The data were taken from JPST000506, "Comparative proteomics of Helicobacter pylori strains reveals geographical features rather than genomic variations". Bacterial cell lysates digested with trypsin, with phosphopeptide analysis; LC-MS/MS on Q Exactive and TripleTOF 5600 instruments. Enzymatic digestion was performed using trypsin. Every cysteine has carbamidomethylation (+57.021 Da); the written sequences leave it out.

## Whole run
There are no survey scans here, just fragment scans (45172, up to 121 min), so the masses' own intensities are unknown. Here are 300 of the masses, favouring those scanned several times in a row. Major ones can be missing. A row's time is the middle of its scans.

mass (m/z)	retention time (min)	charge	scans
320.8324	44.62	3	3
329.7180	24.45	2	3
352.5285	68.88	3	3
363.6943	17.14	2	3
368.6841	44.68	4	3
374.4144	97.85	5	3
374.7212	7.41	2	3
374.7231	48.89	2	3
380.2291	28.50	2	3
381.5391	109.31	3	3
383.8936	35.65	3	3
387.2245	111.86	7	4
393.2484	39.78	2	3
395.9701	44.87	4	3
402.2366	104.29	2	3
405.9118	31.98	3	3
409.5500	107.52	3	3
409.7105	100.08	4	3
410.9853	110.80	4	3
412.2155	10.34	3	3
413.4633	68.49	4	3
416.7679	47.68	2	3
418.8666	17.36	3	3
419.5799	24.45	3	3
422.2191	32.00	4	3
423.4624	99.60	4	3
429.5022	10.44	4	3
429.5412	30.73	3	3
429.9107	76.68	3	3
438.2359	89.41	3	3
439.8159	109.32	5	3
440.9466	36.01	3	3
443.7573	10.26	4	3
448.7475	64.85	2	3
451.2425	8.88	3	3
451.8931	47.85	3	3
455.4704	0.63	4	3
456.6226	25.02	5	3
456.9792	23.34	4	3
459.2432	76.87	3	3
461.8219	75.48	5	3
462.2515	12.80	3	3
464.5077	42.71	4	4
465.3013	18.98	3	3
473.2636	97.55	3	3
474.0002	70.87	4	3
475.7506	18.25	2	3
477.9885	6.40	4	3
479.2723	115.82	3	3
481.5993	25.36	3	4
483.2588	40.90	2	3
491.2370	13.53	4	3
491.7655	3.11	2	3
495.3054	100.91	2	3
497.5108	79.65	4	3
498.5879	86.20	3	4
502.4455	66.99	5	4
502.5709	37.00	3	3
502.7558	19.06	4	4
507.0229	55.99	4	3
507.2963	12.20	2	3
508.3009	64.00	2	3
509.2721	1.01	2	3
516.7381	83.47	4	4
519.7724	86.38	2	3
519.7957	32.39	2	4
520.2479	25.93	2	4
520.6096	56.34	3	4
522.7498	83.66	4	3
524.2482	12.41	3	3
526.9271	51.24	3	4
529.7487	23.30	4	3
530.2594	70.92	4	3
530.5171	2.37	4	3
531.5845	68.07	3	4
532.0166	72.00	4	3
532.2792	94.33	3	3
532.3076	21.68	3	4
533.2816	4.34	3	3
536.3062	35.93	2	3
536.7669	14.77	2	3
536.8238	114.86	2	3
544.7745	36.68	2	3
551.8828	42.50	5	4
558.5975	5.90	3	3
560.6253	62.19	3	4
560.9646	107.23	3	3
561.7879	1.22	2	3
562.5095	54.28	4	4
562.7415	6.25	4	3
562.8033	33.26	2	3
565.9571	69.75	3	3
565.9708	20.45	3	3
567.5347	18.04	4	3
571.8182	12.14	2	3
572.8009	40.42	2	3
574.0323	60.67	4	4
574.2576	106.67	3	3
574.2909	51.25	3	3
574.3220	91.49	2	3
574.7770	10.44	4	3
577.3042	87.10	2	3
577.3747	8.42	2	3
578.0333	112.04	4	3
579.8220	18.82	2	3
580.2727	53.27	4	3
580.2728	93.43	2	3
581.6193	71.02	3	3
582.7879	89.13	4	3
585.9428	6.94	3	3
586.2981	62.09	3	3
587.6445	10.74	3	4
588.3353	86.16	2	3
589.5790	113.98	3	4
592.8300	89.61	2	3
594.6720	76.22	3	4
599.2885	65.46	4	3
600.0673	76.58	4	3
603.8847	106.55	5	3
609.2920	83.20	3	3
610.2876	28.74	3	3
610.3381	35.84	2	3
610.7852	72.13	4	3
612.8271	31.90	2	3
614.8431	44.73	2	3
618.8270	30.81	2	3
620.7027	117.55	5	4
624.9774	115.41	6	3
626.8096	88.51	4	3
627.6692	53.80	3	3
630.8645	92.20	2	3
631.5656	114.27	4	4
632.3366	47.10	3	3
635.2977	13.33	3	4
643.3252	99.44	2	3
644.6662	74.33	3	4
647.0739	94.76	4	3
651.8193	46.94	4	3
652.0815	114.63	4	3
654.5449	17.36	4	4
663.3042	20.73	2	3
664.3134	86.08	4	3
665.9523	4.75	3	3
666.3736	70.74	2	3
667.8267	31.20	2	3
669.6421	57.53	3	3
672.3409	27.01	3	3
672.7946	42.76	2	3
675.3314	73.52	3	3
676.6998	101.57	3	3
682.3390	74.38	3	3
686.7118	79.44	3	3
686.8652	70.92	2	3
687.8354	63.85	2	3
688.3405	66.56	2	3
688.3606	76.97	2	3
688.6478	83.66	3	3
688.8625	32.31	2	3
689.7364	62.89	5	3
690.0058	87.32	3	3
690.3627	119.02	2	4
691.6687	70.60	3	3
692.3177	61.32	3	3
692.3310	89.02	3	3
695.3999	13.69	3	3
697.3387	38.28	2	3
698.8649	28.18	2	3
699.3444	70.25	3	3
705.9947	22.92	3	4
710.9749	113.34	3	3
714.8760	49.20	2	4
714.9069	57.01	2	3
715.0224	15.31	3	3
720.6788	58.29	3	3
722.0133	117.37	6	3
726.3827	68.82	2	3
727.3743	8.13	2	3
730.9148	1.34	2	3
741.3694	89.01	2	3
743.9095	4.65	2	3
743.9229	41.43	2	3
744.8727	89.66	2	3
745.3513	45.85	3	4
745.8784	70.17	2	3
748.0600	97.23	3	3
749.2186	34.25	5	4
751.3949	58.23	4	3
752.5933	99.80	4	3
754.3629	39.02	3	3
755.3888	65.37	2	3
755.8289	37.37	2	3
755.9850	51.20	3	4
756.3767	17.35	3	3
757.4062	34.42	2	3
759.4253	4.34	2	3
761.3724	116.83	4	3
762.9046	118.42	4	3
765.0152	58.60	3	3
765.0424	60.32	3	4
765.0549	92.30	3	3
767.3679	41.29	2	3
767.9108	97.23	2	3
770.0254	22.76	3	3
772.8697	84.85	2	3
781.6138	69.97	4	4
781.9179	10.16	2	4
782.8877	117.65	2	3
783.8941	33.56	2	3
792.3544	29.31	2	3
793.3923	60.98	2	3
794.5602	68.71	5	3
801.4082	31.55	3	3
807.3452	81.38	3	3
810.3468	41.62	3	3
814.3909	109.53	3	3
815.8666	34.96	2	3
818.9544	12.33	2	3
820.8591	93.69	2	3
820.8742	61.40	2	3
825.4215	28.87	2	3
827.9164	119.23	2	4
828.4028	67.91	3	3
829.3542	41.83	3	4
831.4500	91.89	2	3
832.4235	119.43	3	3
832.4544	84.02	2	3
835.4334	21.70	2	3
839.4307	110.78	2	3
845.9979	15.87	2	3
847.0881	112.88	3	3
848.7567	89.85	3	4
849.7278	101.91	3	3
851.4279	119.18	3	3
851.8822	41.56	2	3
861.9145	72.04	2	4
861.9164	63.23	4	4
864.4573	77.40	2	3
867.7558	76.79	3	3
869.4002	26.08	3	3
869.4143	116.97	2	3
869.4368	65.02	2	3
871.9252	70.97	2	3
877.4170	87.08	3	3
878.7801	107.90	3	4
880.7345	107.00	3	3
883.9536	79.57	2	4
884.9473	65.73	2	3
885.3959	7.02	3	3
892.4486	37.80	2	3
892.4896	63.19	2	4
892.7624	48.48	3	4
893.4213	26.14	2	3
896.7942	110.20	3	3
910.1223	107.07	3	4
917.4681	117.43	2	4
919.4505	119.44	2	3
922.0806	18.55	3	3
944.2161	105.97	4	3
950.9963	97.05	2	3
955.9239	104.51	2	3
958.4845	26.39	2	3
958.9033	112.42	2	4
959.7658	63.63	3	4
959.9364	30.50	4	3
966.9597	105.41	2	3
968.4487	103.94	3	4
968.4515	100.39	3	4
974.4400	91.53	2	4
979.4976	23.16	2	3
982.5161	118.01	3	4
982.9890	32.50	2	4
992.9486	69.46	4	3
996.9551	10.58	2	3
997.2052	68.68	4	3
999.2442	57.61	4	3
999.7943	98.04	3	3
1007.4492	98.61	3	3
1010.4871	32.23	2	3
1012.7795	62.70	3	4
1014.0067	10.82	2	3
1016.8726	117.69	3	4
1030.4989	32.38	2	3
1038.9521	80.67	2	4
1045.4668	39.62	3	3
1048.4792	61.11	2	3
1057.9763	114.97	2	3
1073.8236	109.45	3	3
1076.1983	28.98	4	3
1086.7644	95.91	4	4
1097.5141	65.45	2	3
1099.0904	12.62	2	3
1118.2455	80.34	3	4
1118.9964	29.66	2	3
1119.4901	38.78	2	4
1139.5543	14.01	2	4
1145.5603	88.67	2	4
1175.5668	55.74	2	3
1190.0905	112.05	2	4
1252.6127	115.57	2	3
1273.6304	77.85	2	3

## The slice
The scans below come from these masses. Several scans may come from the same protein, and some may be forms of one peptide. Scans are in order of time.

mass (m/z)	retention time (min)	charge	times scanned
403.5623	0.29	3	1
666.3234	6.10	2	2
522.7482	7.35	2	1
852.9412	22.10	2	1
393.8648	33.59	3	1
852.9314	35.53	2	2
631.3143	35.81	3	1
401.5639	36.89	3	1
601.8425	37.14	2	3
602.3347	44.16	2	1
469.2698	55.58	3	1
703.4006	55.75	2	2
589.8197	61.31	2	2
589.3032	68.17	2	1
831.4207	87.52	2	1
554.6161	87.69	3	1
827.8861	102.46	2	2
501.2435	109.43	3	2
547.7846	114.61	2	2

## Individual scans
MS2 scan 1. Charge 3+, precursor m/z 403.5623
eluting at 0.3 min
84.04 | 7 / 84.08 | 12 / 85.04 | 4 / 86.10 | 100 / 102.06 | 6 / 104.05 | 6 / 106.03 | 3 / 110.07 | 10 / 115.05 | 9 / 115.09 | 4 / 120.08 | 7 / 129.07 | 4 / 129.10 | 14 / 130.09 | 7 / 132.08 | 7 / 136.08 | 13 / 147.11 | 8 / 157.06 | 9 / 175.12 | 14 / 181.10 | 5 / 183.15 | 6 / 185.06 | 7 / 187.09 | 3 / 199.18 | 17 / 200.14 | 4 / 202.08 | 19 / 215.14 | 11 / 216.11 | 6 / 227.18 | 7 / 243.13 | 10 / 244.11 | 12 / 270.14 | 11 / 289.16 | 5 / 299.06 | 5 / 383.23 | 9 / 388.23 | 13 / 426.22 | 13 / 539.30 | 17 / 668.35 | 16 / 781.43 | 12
What each peak is: 84.04 [imm(E-H2O)], 86.10 [imm(L/I)], 102.06 [imm(E)], 110.07 [imm(H)], 175.12 [y1], 185.06 [b2-NH3], 199.18 [internal-LI-CO], 202.08 [b2], 215.14 [internal-LE-CO], 227.18 [internal-LI], 243.13 [internal-LE], 289.16 [y2], 426.22 [y3], 539.30 [y4], 668.35 [y5], 781.43 [y6]
Plausible peptides:
1. SNLILEIHNR - 0.99

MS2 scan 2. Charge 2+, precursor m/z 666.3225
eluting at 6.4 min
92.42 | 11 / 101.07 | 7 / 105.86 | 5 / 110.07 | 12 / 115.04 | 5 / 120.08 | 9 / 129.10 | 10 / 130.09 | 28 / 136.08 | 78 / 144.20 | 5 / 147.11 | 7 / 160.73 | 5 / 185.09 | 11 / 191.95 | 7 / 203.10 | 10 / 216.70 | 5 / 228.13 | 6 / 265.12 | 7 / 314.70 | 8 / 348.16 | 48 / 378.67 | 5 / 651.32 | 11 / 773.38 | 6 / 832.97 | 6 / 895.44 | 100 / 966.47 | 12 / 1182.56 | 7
What each peak is: 101.07 [imm(Q)], 120.08 [imm(F)], 136.08 [imm(Y)], 185.09 [b2-H2O], 203.10 [b2], 265.12 [internal-TY], 348.16 [b3-H2O], 651.32 [y5], 895.44 [y7], 966.47 [y8]
Plausible peptides:
1. TTYAPFYQNAR - 0.90

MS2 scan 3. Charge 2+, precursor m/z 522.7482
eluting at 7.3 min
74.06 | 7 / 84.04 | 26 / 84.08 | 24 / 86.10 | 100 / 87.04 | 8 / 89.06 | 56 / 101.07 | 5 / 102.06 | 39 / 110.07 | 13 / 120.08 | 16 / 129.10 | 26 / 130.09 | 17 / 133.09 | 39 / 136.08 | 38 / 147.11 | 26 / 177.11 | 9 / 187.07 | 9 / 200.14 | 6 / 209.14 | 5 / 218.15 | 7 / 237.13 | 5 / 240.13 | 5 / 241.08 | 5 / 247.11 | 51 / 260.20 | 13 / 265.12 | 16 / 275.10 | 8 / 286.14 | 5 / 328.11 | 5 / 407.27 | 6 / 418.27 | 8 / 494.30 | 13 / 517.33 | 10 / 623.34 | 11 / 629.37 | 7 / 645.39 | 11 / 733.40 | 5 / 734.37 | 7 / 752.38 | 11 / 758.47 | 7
What each peak is: 84.04 [imm(E-H2O)], 84.08 [imm(K-NH3)], 86.10 [imm(L/I)], 102.06 [a1], 120.08 [imm(F)], 129.10 [y1-H2O], 130.09 [y1-NH3], 136.08 [imm(Y)], 147.11 [y1], 260.20 [y2], 265.12 [a2], 275.10 [b2-H2O], 407.27 [y3], 494.30 [y4], 623.34 [y5], 734.37 [y6-H2O], 752.38 [y6]
Plausible peptides:
1. EYEESFLK - 0.99
Probably mixed in: EGVIQVSLAK (2+, m/z 522.31): 187.07 [b2], 218.15 [y2], 286.14 [b3], 418.27 [y4], 517.33 [y5], 645.39 [y6], 758.47 [y7]

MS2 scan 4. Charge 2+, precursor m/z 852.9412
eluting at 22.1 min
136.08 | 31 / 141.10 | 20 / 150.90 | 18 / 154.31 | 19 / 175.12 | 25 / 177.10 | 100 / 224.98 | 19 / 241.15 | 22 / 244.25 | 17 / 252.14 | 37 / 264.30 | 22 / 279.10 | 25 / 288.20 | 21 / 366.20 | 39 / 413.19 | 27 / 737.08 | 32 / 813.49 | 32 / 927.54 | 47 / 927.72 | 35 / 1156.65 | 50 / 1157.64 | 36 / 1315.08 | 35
What each peak is: 136.08 [imm(Y)], 175.12 [y1], 279.10 [b2], 288.20 [y2], 813.49 [y7], 927.54 [y8], 1156.65 [y10]
Plausible peptides:
1. YDTPATQNGQNLIIR picked at isotope +1 - 0.90

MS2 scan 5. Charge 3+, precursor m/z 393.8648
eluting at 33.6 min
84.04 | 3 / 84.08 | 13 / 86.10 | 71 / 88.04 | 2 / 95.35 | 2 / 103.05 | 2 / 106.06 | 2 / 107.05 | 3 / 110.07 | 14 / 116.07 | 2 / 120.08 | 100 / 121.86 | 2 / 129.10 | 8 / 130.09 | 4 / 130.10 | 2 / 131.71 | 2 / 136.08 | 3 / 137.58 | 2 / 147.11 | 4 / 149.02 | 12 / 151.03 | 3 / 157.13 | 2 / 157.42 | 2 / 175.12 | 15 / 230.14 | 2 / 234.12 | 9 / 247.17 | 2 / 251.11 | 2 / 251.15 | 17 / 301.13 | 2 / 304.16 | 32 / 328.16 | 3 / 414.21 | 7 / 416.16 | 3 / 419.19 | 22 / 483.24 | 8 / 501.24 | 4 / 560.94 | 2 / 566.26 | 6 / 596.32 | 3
What each peak is: 84.04 [imm(E-H2O)], 86.10 [imm(L/I)], 88.04 [imm(D)], 110.07 [imm(H)], 120.08 [imm(F)], 136.08 [imm(Y)], 175.12 [y1], 251.15 [b2], 301.13 [internal-HY], 304.16 [y2], 414.21 [b3], 419.19 [y3], 483.24 [b4-H2O], 501.24 [b4], 566.26 [y4], 596.32 [b5-H2O]
Plausible peptides:
1. LHYSLFDER - 0.99

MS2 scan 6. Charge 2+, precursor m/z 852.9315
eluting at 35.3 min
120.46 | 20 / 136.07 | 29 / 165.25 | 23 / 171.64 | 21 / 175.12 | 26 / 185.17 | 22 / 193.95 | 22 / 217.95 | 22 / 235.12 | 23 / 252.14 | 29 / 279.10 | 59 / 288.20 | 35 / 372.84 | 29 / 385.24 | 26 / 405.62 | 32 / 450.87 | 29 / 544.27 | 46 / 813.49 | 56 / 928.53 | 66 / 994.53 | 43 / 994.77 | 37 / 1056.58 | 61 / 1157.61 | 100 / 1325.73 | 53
What each peak is: 136.07 [imm(Y)], 175.12 [y1], 279.10 [b2], 288.20 [y2], 813.49 [y7], 928.53 [y8], 1056.58 [y9], 1157.61 [y10], 1325.73 [y12]
Plausible peptides:
1. YDTPATQN(+0.98)GQNLIIR - 0.99

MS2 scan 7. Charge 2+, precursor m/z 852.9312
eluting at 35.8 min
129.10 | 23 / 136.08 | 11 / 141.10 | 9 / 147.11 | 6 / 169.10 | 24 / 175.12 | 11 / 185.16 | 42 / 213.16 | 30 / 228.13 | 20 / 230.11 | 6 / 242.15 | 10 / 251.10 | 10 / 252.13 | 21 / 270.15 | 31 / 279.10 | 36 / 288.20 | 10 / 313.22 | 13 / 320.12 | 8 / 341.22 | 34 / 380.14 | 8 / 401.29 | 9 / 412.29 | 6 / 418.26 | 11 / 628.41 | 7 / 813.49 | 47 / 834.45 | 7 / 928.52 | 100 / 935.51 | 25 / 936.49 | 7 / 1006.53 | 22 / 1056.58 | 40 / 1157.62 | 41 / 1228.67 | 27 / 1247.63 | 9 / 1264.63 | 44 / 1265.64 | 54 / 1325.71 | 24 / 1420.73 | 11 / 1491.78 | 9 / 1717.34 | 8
Same precursor as scan 6. Recurring here: scan 6's b2, y1, y2, y7, y8, y9, y10 and y12.
What each peak is: 136.08 [imm(Y)], 141.10 [internal-PA-CO], 169.10 [internal-PA], 175.12 [y1], 228.13 [internal-NL], 230.11 [internal-TQ], 251.10 [a2], 252.13 [internal-TPA-H2O], 270.15 [internal-TPA], 279.10 [b2], 288.20 [y2], 341.22 [internal-NLI], 380.14 [b3], 401.29 [y3], 628.41 [y5], 813.49 [y7], 928.52 [y8], 1056.58 [y9], 1157.62 [y10], 1228.67 [y11], 1325.71 [y12]
Plausible peptides:
1. YDTPATQN(+0.98)GQNLIIR - 0.99

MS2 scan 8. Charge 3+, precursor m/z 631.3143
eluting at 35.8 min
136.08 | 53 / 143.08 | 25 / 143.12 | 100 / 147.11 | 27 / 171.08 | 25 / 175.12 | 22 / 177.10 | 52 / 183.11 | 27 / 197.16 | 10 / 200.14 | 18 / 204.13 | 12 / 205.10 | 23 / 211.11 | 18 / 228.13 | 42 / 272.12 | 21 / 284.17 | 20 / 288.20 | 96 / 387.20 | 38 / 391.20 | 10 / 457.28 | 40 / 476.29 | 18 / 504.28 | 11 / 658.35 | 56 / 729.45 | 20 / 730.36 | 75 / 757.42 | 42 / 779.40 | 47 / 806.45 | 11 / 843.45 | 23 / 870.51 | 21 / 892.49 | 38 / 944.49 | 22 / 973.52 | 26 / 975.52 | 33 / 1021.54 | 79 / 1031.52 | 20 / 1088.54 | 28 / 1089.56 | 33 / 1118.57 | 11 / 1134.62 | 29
What each peak is: 147.11 [y1], 200.14 [a2], 211.11 [b2-NH3], 228.13 [b2], 284.17 [y2], 730.36 [y6], 843.45 [y7], 944.49 [y8], 1031.52 [y9], 1118.57 [y10]
Plausible peptides:
1. LNGFVDQSSTIGFNQHK - 0.99
Probably mixed in: GGLYLVGGSPGVGK (2+, m/z 630.85): 204.13 [y2], 391.20 [b4], 457.28 [y5], 504.28 [b5], 658.35 [y8], 757.42 [y9], 870.51 [y10]

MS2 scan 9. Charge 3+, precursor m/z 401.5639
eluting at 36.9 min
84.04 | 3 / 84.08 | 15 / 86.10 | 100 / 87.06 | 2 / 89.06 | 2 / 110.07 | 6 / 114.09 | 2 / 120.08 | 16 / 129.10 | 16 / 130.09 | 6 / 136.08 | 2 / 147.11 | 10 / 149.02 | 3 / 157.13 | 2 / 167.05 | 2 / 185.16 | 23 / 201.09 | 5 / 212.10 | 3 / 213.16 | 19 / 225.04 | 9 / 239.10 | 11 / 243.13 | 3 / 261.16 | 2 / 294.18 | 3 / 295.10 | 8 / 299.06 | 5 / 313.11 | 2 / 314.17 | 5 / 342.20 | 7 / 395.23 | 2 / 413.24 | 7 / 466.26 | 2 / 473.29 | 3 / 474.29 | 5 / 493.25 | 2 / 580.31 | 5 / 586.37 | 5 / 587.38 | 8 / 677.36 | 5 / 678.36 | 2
What each peak is: 84.04 [imm(E-H2O)], 84.08 [imm(K-NH3)], 86.10 [imm(L/I)], 87.06 [imm(N)], 120.08 [imm(F)], 129.10 [y1-H2O], 130.09 [y1-NH3], 147.11 [y1], 185.16 [a2], 201.09 [internal-EA], 212.10 [internal-PN], 213.16 [b2], 243.13 [internal-IE], 294.18 [y2], 314.17 [internal-IEA], 342.20 [b3], 395.23 [y3], 413.24 [b4], 466.26 [y4], 580.31 [y5], 677.36 [y6]
Plausible peptides:
1. VIEALPNATFK - 0.99

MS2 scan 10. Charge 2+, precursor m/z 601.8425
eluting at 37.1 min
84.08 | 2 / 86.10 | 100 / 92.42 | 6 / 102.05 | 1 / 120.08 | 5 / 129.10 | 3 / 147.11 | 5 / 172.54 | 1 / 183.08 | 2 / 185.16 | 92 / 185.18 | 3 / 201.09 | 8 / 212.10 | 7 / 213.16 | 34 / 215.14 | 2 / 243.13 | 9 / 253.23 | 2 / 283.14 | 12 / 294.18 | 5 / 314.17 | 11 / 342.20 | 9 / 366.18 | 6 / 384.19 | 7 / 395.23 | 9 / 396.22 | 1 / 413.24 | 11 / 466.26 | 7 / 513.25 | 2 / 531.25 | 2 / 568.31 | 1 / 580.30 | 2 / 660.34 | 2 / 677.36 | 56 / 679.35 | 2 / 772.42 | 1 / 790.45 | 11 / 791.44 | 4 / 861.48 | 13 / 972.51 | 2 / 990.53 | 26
Same neutral mass as scan 9, at another charge and at about the same time. Shared peaks include scan 9's b3, b4, y1, y2, y3, y4, y5 and y6.
What each peak is: 84.08 [imm(K-NH3)], 86.10 [imm(L/I)], 102.05 [imm(E)], 120.08 [imm(F)], 129.10 [y1-H2O], 147.11 [y1], 183.08 [internal-EA-H2O], 185.16 [a2], 201.09 [internal-EA], 212.10 [internal-PN], 213.16 [b2], 215.14 [internal-IE-CO], 243.13 [internal-IE], 283.14 [internal-PNA], 294.18 [y2], 314.17 [internal-IEA], 342.20 [b3], 384.19 [internal-PNAT], 395.23 [y3], 396.22 [internal-ALPN], 413.24 [b4], 466.26 [y4], 580.30 [y5], 660.34 [y6-NH3], 677.36 [y6], 790.45 [y7], 861.48 [y8], 972.51 [y9-H2O], 990.53 [y9]
Plausible peptides:
1. VIEALPNATFK - 0.99

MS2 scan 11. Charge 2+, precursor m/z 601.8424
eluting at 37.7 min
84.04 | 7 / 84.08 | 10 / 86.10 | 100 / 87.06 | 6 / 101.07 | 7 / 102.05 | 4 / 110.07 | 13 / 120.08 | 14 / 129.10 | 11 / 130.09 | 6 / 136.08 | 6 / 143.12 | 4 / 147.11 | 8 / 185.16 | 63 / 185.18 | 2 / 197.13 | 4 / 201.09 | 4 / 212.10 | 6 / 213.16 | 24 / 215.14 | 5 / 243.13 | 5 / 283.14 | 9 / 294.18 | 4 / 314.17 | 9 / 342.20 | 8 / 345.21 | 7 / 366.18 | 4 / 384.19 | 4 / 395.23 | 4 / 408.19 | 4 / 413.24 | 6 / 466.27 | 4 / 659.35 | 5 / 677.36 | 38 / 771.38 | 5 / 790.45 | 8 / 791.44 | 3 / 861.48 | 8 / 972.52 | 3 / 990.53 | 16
The same precursor as scan 10. The peaks in common include scan 10's b4, y1, y2, y3, y4, y6, y8 and y9.
What each peak is: 84.04 [imm(E-H2O)], 84.08 [imm(K-NH3)], 86.10 [imm(L/I)], 87.06 [imm(N)], 102.05 [imm(E)], 120.08 [imm(F)], 129.10 [y1-H2O], 130.09 [y1-NH3], 147.11 [y1], 185.16 [a2], 201.09 [internal-EA], 212.10 [internal-PN], 213.16 [b2], 215.14 [internal-IE-CO], 243.13 [internal-IE], 283.14 [internal-PNA], 294.18 [y2], 314.17 [internal-IEA], 342.20 [b3], 384.19 [internal-PNAT], 395.23 [y3], 413.24 [b4], 466.27 [y4], 659.35 [y6-H2O], 677.36 [y6], 861.48 [y8], 972.52 [y9-H2O], 990.53 [y9]
Plausible peptides:
1. VIEALPNATFK - 0.99

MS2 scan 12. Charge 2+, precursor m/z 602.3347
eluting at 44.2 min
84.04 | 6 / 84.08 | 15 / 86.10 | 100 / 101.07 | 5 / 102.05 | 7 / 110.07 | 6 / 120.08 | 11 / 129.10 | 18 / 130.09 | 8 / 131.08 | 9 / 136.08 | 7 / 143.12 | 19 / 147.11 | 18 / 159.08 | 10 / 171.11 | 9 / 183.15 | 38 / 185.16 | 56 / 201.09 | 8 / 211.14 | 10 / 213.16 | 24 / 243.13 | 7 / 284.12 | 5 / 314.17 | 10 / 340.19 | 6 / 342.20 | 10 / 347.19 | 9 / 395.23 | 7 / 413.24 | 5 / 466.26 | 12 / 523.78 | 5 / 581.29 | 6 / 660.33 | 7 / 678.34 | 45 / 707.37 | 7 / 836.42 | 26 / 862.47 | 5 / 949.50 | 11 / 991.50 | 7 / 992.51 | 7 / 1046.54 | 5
Relative to scan 10, this peptide measures about 0.98 Da heavier. Recurring here: that scan's b2, b3, b4, y1, y3 and y4. Moved by the same mass: scan 10's y5 to 581.29, y6 to 678.34, y8 to 862.47, y9 to 991.50.
What each peak is: 84.04 [imm(E-H2O)], 84.08 [imm(K-NH3)], 86.10 [imm(L/I)], 102.05 [imm(E)], 120.08 [imm(F)], 129.10 [y1-H2O], 130.09 [y1-NH3], 147.11 [y1], 183.15 [internal-LP-CO], 185.16 [a2], 201.09 [internal-EA], 211.14 [internal-LP], 213.16 [b2], 243.13 [internal-IE], 284.12 [internal-PN(+0.98)A], 314.17 [internal-IEA], 342.20 [b3], 395.23 [y3], 413.24 [b4], 466.26 [y4], 581.29 [y5], 660.33 [y6-H2O], 678.34 [y6], 862.47 [y8], 991.50 [y9], 992.51 [y9 13C]
Plausible peptides:
1. VIEALPN(+0.98)ATFK - 0.99

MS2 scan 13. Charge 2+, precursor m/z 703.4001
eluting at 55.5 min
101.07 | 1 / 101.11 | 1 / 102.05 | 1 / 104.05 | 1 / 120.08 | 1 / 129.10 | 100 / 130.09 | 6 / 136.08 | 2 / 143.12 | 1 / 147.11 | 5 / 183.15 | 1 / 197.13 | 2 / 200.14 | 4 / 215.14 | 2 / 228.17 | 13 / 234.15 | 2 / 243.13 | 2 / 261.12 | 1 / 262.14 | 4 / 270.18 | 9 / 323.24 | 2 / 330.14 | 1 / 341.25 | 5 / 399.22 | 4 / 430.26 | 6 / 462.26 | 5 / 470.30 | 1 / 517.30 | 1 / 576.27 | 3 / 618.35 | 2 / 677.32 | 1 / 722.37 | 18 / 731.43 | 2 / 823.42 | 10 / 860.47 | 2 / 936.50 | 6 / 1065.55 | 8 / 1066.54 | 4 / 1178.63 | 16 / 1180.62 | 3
What each peak is: 101.11 [imm(K)], 102.05 [imm(E)], 129.10 [y1-H2O], 130.09 [y1-NH3], 136.08 [imm(Y)], 147.11 [y1], 228.17 [b2], 262.14 [y2], 323.24 [b3-H2O], 341.25 [b3], 462.26 [y4], 470.30 [b4], 576.27 [internal-PYSLD], 722.37 [y6], 823.42 [y7], 936.50 [y8], 1065.55 [y9], 1178.63 [y10]
Plausible peptides:
1. VKLELTPYSLDK - 0.99

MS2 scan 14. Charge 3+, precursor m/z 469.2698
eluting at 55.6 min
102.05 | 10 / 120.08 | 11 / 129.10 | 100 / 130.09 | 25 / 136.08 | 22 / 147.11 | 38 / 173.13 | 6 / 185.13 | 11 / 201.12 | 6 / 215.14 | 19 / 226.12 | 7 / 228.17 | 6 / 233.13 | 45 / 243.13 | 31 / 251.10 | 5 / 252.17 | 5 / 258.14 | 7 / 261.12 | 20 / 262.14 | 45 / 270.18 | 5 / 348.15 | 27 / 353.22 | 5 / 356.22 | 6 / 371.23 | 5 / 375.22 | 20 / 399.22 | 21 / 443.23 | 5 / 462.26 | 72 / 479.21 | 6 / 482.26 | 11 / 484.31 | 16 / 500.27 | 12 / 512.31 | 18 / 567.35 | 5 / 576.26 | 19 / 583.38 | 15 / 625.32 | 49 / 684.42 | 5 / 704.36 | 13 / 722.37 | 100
The same neutral mass as scan 13, at another charge and at about the same time. The peaks in common include that scan's b2, y1, y2, y4 and y6.
What each peak is: 102.05 [imm(E)], 129.10 [y1-H2O], 130.09 [y1-NH3], 136.08 [imm(Y)], 147.11 [y1], 173.13 [internal-SL-CO], 201.12 [internal-SL], 215.14 [internal-LT], 228.17 [b2], 233.13 [internal-PY-CO], 243.13 [internal-LE], 251.10 [internal-YS], 261.12 [internal-PY], 262.14 [y2], 348.15 [internal-PYS], 353.22 [internal-KLE-H2O], 356.22 [internal-LEL], 371.23 [internal-KLE], 375.22 [y3], 462.26 [y4], 479.21 [internal-YSLD], 484.31 [internal-KLEL], 576.26 [internal-PYSLD], 583.38 [b5], 625.32 [y5], 704.36 [y6-H2O], 722.37 [y6]
Plausible peptides:
1. VKLELTPYSLDK - 0.99

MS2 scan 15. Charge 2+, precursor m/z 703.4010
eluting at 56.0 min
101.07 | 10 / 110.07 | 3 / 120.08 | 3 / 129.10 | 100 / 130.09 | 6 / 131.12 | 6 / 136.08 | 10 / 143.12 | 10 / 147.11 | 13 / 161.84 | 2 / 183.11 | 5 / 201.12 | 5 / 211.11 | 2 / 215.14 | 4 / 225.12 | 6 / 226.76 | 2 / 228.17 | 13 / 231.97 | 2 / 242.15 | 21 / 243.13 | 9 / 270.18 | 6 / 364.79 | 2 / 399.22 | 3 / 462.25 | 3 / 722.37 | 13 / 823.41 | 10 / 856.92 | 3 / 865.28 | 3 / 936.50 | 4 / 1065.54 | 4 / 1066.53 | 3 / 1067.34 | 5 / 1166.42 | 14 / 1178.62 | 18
Same neutral mass as scan 14, at another charge and at about the same time. Recurring here: scan 14's b2, y1, y4 and y6.
What each peak is: 129.10 [y1-H2O], 130.09 [y1-NH3], 136.08 [imm(Y)], 147.11 [y1], 228.17 [b2], 462.25 [y4], 722.37 [y6], 823.41 [y7], 936.50 [y8], 1065.54 [y9], 1178.62 [y10]
Plausible peptides:
1. VKLELTPYSLDK - 0.99

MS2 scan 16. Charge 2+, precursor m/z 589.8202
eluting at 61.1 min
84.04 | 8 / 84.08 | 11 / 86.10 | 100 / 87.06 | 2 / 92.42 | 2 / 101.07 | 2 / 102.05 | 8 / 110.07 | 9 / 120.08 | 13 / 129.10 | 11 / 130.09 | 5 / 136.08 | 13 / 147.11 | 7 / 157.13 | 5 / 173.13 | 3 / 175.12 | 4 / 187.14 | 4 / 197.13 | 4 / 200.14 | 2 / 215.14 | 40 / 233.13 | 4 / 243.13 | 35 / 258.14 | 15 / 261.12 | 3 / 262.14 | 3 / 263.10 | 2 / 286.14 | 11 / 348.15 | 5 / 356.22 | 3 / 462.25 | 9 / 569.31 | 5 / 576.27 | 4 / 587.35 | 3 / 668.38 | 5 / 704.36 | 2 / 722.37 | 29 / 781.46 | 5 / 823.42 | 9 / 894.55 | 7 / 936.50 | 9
Compared with scan 13, the neutral mass is about 227.16 Da lighter. Shared peaks include that scan's y1, y2, y4, y6, y7 and y8. Shifted by that mass: that scan's b4 to 243.13 (b2 here).
What each peak is: 84.04 [imm(E-H2O)], 84.08 [imm(K-NH3)], 86.10 [imm(L/I)], 102.05 [imm(E)], 129.10 [y1-H2O], 130.09 [y1-NH3], 136.08 [imm(Y)], 147.11 [y1], 215.14 [a2], 233.13 [internal-PY-CO], 243.13 [b2], 261.12 [internal-PY], 262.14 [y2], 348.15 [internal-PYS], 356.22 [b3], 462.25 [y4], 576.27 [internal-PYSLD], 704.36 [y6-H2O], 722.37 [y6], 823.42 [y7], 936.50 [y8]
Plausible peptides:
1. LELTPYSLDK - 0.99

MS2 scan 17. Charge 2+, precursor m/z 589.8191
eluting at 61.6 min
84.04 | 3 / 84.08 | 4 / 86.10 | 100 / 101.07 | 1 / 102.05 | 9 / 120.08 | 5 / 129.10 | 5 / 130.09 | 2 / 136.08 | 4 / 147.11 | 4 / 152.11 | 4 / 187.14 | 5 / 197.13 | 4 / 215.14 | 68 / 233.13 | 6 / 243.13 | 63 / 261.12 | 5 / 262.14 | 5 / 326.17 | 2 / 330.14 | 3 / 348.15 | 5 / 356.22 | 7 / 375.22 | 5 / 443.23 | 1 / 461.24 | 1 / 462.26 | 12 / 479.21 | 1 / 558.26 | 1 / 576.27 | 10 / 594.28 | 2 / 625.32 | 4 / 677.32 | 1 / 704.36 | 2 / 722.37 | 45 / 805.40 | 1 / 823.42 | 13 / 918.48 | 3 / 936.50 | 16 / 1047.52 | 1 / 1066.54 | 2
The same precursor as scan 16. The peaks in common include scan 16's b2, b3, y1, y2, y4, y6, y7 and y8.
What each peak is: 84.04 [imm(E-H2O)], 84.08 [imm(K-NH3)], 86.10 [imm(L/I)], 102.05 [imm(E)], 129.10 [y1-H2O], 130.09 [y1-NH3], 136.08 [imm(Y)], 147.11 [y1], 215.14 [a2], 233.13 [internal-PY-CO], 243.13 [b2], 261.12 [internal-PY], 262.14 [y2], 330.14 [internal-PYS-H2O], 348.15 [internal-PYS], 356.22 [b3], 375.22 [y3], 461.24 [internal-PYSL], 462.26 [y4], 479.21 [internal-YSLD], 576.27 [internal-PYSLD], 625.32 [y5], 704.36 [y6-H2O], 722.37 [y6], 823.42 [y7], 918.48 [y8-H2O], 936.50 [y8]
Plausible peptides:
1. LELTPYSLDK - 0.99

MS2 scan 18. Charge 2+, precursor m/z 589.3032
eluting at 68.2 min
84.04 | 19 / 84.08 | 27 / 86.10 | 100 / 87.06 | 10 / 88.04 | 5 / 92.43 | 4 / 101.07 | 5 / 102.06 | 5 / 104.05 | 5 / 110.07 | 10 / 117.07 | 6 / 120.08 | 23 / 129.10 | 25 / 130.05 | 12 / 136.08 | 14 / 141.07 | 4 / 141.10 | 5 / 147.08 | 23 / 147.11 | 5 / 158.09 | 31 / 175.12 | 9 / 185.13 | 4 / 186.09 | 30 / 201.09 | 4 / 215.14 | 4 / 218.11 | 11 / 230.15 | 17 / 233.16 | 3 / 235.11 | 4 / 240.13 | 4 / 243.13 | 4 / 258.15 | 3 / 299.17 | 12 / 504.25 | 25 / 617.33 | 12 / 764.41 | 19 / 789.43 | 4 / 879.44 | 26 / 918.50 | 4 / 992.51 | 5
What each peak is: 84.04 [imm(Q-NH3)], 86.10 [imm(L/I)], 87.06 [a1], 88.04 [imm(D)], 101.07 [imm(Q)], 120.08 [imm(F)], 158.09 [a2], 175.12 [y1], 185.13 [internal-AL], 186.09 [b2], 299.17 [b3], 504.25 [y4], 617.33 [y5], 764.41 [y6], 879.44 [y7], 992.51 [y8]
Plausible peptides:
1. NALDFISQNR - 0.99

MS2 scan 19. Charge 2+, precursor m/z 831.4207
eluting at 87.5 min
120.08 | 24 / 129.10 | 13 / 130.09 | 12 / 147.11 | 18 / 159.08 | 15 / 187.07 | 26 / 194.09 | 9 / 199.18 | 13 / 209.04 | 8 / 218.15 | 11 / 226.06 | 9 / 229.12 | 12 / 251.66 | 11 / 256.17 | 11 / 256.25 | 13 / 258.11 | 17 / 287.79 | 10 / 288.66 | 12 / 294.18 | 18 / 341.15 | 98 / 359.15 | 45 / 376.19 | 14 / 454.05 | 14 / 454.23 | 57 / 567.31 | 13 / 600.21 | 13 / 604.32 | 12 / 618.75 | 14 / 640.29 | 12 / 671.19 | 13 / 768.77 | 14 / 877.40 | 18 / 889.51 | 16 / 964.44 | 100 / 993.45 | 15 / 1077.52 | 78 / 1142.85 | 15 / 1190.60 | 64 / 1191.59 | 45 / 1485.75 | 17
What each peak is: 120.08 [imm(F)], 129.10 [y1-H2O], 130.09 [y1-NH3], 147.11 [y1], 159.08 [a2], 187.07 [b2], 218.15 [y2], 258.11 [b3], 341.15 [b4-H2O], 359.15 [b4], 454.23 [b5-H2O], 567.31 [b6-H2O], 877.40 [y8], 964.44 [y9], 1077.52 [y10], 1190.60 [y11]
Plausible peptides:
1. DAATILLSCGGTHFAK - 0.99

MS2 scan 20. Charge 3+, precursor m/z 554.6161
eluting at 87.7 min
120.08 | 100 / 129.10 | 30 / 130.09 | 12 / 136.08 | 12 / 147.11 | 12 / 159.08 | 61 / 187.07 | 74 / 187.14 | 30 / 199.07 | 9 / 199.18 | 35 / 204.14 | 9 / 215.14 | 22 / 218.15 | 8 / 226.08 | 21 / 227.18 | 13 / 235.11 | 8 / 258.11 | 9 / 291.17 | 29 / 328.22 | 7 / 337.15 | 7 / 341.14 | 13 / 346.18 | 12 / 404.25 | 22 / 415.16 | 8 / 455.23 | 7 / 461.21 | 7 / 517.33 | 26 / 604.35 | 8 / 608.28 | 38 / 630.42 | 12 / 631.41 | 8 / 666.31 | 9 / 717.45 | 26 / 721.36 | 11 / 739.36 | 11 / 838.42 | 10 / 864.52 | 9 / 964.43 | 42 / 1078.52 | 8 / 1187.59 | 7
The same neutral mass as scan 19, in a different charge state and at about the same time. Shared peaks include that scan's b2, b3, y1, y2 and y9.
What each peak is: 120.08 [imm(F)], 129.10 [y1-H2O], 130.09 [y1-NH3], 147.11 [y1], 159.08 [a2], 187.07 [b2], 187.14 [internal-TI-CO], 199.18 [internal-IL-CO], 215.14 [internal-TI], 218.15 [y2], 227.18 [internal-IL], 258.11 [b3], 328.22 [internal-TIL], 341.14 [b4-H2O], 964.43 [y9]
Plausible peptides:
1. DAATILLSCGGTHFAK - 0.90

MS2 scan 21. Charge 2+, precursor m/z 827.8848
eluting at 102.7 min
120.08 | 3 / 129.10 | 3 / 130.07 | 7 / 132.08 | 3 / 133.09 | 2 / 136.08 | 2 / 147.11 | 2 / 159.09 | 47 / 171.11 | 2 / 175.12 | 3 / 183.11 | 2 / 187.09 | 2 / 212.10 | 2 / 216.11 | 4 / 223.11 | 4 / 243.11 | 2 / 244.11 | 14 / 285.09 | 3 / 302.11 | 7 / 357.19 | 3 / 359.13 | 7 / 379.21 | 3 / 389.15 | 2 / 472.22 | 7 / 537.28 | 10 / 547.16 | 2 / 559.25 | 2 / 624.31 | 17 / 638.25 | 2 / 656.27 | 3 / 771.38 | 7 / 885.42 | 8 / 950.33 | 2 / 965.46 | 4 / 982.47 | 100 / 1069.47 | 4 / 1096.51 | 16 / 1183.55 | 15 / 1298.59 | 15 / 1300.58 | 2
What each peak is: 120.08 [imm(F)], 159.09 [imm(W)], 171.11 [b2], 175.12 [y1], 212.10 [internal-NP], 216.11 [internal-GW-CO], 244.11 [internal-GW], 302.11 [internal-WD], 357.19 [b3], 359.13 [internal-GWD], 379.21 [y3], 472.22 [b4], 537.28 [y5], 559.25 [b5], 624.31 [y6], 656.27 [b6-NH3], 771.38 [y7], 885.42 [y8], 982.47 [y9], 1096.51 [y10], 1183.55 [y11], 1298.59 [y12]
Plausible peptides:
1. IGWDSNPNFSGTGFR - 0.99

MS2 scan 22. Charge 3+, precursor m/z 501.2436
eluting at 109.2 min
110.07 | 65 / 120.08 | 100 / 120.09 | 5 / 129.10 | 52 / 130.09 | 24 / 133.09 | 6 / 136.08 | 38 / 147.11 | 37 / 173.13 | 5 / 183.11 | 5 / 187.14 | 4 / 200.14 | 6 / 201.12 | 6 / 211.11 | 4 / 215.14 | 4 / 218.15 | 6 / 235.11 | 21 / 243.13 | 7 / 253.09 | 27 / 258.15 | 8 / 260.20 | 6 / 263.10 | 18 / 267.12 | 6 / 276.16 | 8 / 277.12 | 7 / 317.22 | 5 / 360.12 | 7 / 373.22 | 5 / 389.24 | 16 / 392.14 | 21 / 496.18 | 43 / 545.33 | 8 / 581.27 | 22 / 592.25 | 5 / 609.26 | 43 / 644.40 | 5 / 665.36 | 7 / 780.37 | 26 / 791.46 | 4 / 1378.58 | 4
What each peak is: 110.07 [imm(H)], 120.08 [imm(F)], 129.10 [y1-H2O], 130.09 [y1-NH3], 147.11 [y1], 215.14 [internal-EL-CO], 235.11 [internal-DF-CO], 243.13 [internal-EL], 253.09 [b2], 258.15 [y2-H2O], 263.10 [internal-DF], 276.16 [y2], 277.12 [internal-FE], 389.24 [y3], 392.14 [internal-DFE], 496.18 [b4], 581.27 [a5], 609.26 [b5], 665.36 [y5], 780.37 [y6]
Plausible peptides:
1. HDENLLDFELEK - 0.99

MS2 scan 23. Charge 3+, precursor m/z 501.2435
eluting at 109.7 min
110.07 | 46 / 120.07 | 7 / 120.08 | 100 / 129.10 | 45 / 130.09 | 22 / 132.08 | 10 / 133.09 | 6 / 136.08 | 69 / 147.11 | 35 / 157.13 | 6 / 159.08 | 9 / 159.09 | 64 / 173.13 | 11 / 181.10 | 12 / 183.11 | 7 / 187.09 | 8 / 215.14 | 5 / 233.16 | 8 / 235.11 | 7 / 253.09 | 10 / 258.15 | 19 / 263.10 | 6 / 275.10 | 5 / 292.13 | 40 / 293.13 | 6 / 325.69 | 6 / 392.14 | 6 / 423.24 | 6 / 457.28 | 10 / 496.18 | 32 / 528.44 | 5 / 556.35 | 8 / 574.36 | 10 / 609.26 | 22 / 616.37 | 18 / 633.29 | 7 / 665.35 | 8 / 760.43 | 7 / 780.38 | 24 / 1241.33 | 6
The same precursor as scan 22. The peaks in common include that scan's b2, b4, b5, y1, y5 and y6.
What each peak is: 110.07 [imm(H)], 120.08 [imm(F)], 129.10 [y1-H2O], 130.09 [y1-NH3], 147.11 [y1], 235.11 [internal-DF-CO], 253.09 [b2], 258.15 [y2-H2O], 263.10 [internal-DF], 392.14 [internal-DFE], 496.18 [b4], 609.26 [b5], 665.35 [y5], 780.38 [y6]
Plausible peptides:
1. HDENLLDFELEK - 0.99

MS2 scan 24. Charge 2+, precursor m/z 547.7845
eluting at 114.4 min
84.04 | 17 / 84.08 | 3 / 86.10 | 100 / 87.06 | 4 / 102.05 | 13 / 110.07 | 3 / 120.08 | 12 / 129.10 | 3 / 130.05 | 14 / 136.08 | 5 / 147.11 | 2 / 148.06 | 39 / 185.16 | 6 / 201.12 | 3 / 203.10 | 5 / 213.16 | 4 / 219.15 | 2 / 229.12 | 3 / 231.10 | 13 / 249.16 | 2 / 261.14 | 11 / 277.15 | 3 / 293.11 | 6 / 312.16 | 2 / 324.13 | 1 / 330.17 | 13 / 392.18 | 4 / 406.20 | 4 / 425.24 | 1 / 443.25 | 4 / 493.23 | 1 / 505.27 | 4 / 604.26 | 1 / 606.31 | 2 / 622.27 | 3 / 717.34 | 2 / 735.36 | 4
What each peak is: 84.04 [imm(E-H2O)], 86.10 [imm(L/I)], 102.05 [imm(E)], 130.05 [y1-H2O], 136.08 [imm(Y)], 148.06 [y1], 185.16 [internal-VI-CO], 201.12 [internal-EV-CO], 203.10 [a2], 213.16 [internal-VI], 229.12 [internal-EV], 231.10 [b2], 249.16 [internal-IY-CO], 261.14 [y2], 277.15 [internal-IY], 293.11 [internal-YE], 312.16 [b3-H2O], 330.17 [b3], 392.18 [internal-YEV], 406.20 [internal-IYE], 425.24 [b4-H2O], 443.25 [b4], 505.27 [internal-EVIY], 606.31 [b5], 717.34 [b6-H2O], 735.36 [b6]
Plausible peptides:
1. TEVIYEVIE - 0.99

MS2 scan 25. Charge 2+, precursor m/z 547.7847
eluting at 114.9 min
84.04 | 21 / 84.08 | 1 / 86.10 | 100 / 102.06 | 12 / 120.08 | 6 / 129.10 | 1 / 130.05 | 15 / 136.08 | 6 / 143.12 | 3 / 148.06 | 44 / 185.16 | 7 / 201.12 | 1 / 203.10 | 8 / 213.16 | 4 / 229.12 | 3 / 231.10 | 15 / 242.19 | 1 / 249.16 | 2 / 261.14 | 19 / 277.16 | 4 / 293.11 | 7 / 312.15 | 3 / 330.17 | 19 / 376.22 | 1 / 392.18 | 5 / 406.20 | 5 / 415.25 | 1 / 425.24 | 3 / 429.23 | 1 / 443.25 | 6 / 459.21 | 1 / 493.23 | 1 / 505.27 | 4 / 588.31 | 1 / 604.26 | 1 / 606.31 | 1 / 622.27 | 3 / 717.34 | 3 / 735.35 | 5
The same precursor as scan 24. Recurring here: scan 24's b2, b3, b4, b5, b6, y1 and y2.
What each peak is: 84.04 [imm(E-H2O)], 86.10 [imm(L/I)], 102.06 [imm(E)], 130.05 [y1-H2O], 136.08 [imm(Y)], 148.06 [y1], 185.16 [internal-VI-CO], 201.12 [internal-EV-CO], 203.10 [a2], 213.16 [internal-VI], 229.12 [internal-EV], 231.10 [b2], 249.16 [internal-IY-CO], 261.14 [y2], 277.16 [internal-IY], 293.11 [internal-YE], 312.15 [b3-H2O], 330.17 [b3], 376.22 [internal-VIY], 392.18 [internal-YEV], 406.20 [internal-IYE], 415.25 [a4], 425.24 [b4-H2O], 443.25 [b4], 505.27 [internal-EVIY], 588.31 [b5-H2O], 606.31 [b5], 717.34 [b6-H2O], 735.35 [b6]
Plausible peptides:
1. TEVIYEVIE - 0.99

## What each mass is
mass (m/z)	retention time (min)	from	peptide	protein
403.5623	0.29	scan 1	SNLILEIHNR	Bifunctional anthranilate synthase component I family protein/class IV aminotransferase (A0ABD7CBW2)
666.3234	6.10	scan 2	TTYAPFYQNAR	Bifunctional anthranilate synthase component I family protein/class IV aminotransferase (A0ABD7CBW2)
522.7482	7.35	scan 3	EYEESFLK	Bifunctional anthranilate synthase component I family protein/class IV aminotransferase (A0ABD7CBW2)
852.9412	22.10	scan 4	YDTPATQNGQNLIIR picked at isotope +1	Uncharacterized protein (A0A0J8GZC8)
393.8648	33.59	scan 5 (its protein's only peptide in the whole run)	LHYSLFDER	site-specific DNA-methyltransferase (adenine-specific) (A0AAE5U879) (rests on one peptide)
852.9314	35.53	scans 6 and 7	YDTPATQN(+0.98)GQNLIIR	Uncharacterized protein (A0A0J8GZC8)
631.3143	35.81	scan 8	LNGFVDQSSTIGFNQHK	Uncharacterized protein (A0A0J8GZC8)
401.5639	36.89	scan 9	VIEALPNATFK	infA
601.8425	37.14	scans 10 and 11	VIEALPNATFK	infA
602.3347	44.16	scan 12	VIEALPN(+0.98)ATFK	infA
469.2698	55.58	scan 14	VKLELTPYSLDK	infA
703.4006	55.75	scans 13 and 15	VKLELTPYSLDK	infA
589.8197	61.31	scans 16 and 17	LELTPYSLDK	infA
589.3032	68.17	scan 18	NALDFISQNR	Bifunctional anthranilate synthase component I family protein/class IV aminotransferase (A0ABD7CBW2)
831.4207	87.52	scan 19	DAATILLSCGGTHFAK	Uncharacterized protein (A0A0J8GZC8)
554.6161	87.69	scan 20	DAATILLSCGGTHFAK	Uncharacterized protein (A0A0J8GZC8)
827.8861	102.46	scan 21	IGWDSNPNFSGTGFR	Uncharacterized protein (A0A0J8GZC8)
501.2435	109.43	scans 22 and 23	HDENLLDFELEK	Bifunctional anthranilate synthase component I family protein/class IV aminotransferase (A0ABD7CBW2)
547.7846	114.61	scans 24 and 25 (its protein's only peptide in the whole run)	TEVIYEVIE	frxA (rests on one peptide)

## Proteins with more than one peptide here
- Scans 1, 2, 3, 18, 22 and 23: 5 peptides of Bifunctional anthranilate synthase component I family protein/class IV aminotransferase (HGK51_01505, A0ABD7CBW2). These scans cover residues 25-34, 345-352, 400-411, 458-468 and 494-503 of its 559 residues.
- Scans 4, 6, 7, 8, 19, 20 and 21: 4 peptides of Uncharacterized protein (BIZ48_07035, A0A0J8GZC8). These scans cover residues 25-41, 267-281, 309-323 and 376-391 of its 471 residues.
- Scans 9, 10, 11, 12, 13, 14, 15, 16 and 17: 3 peptides of Translation initiation factor IF-1 (infA, P65108). These scans cover residues 13-23 and 53-64 of its 72 residues.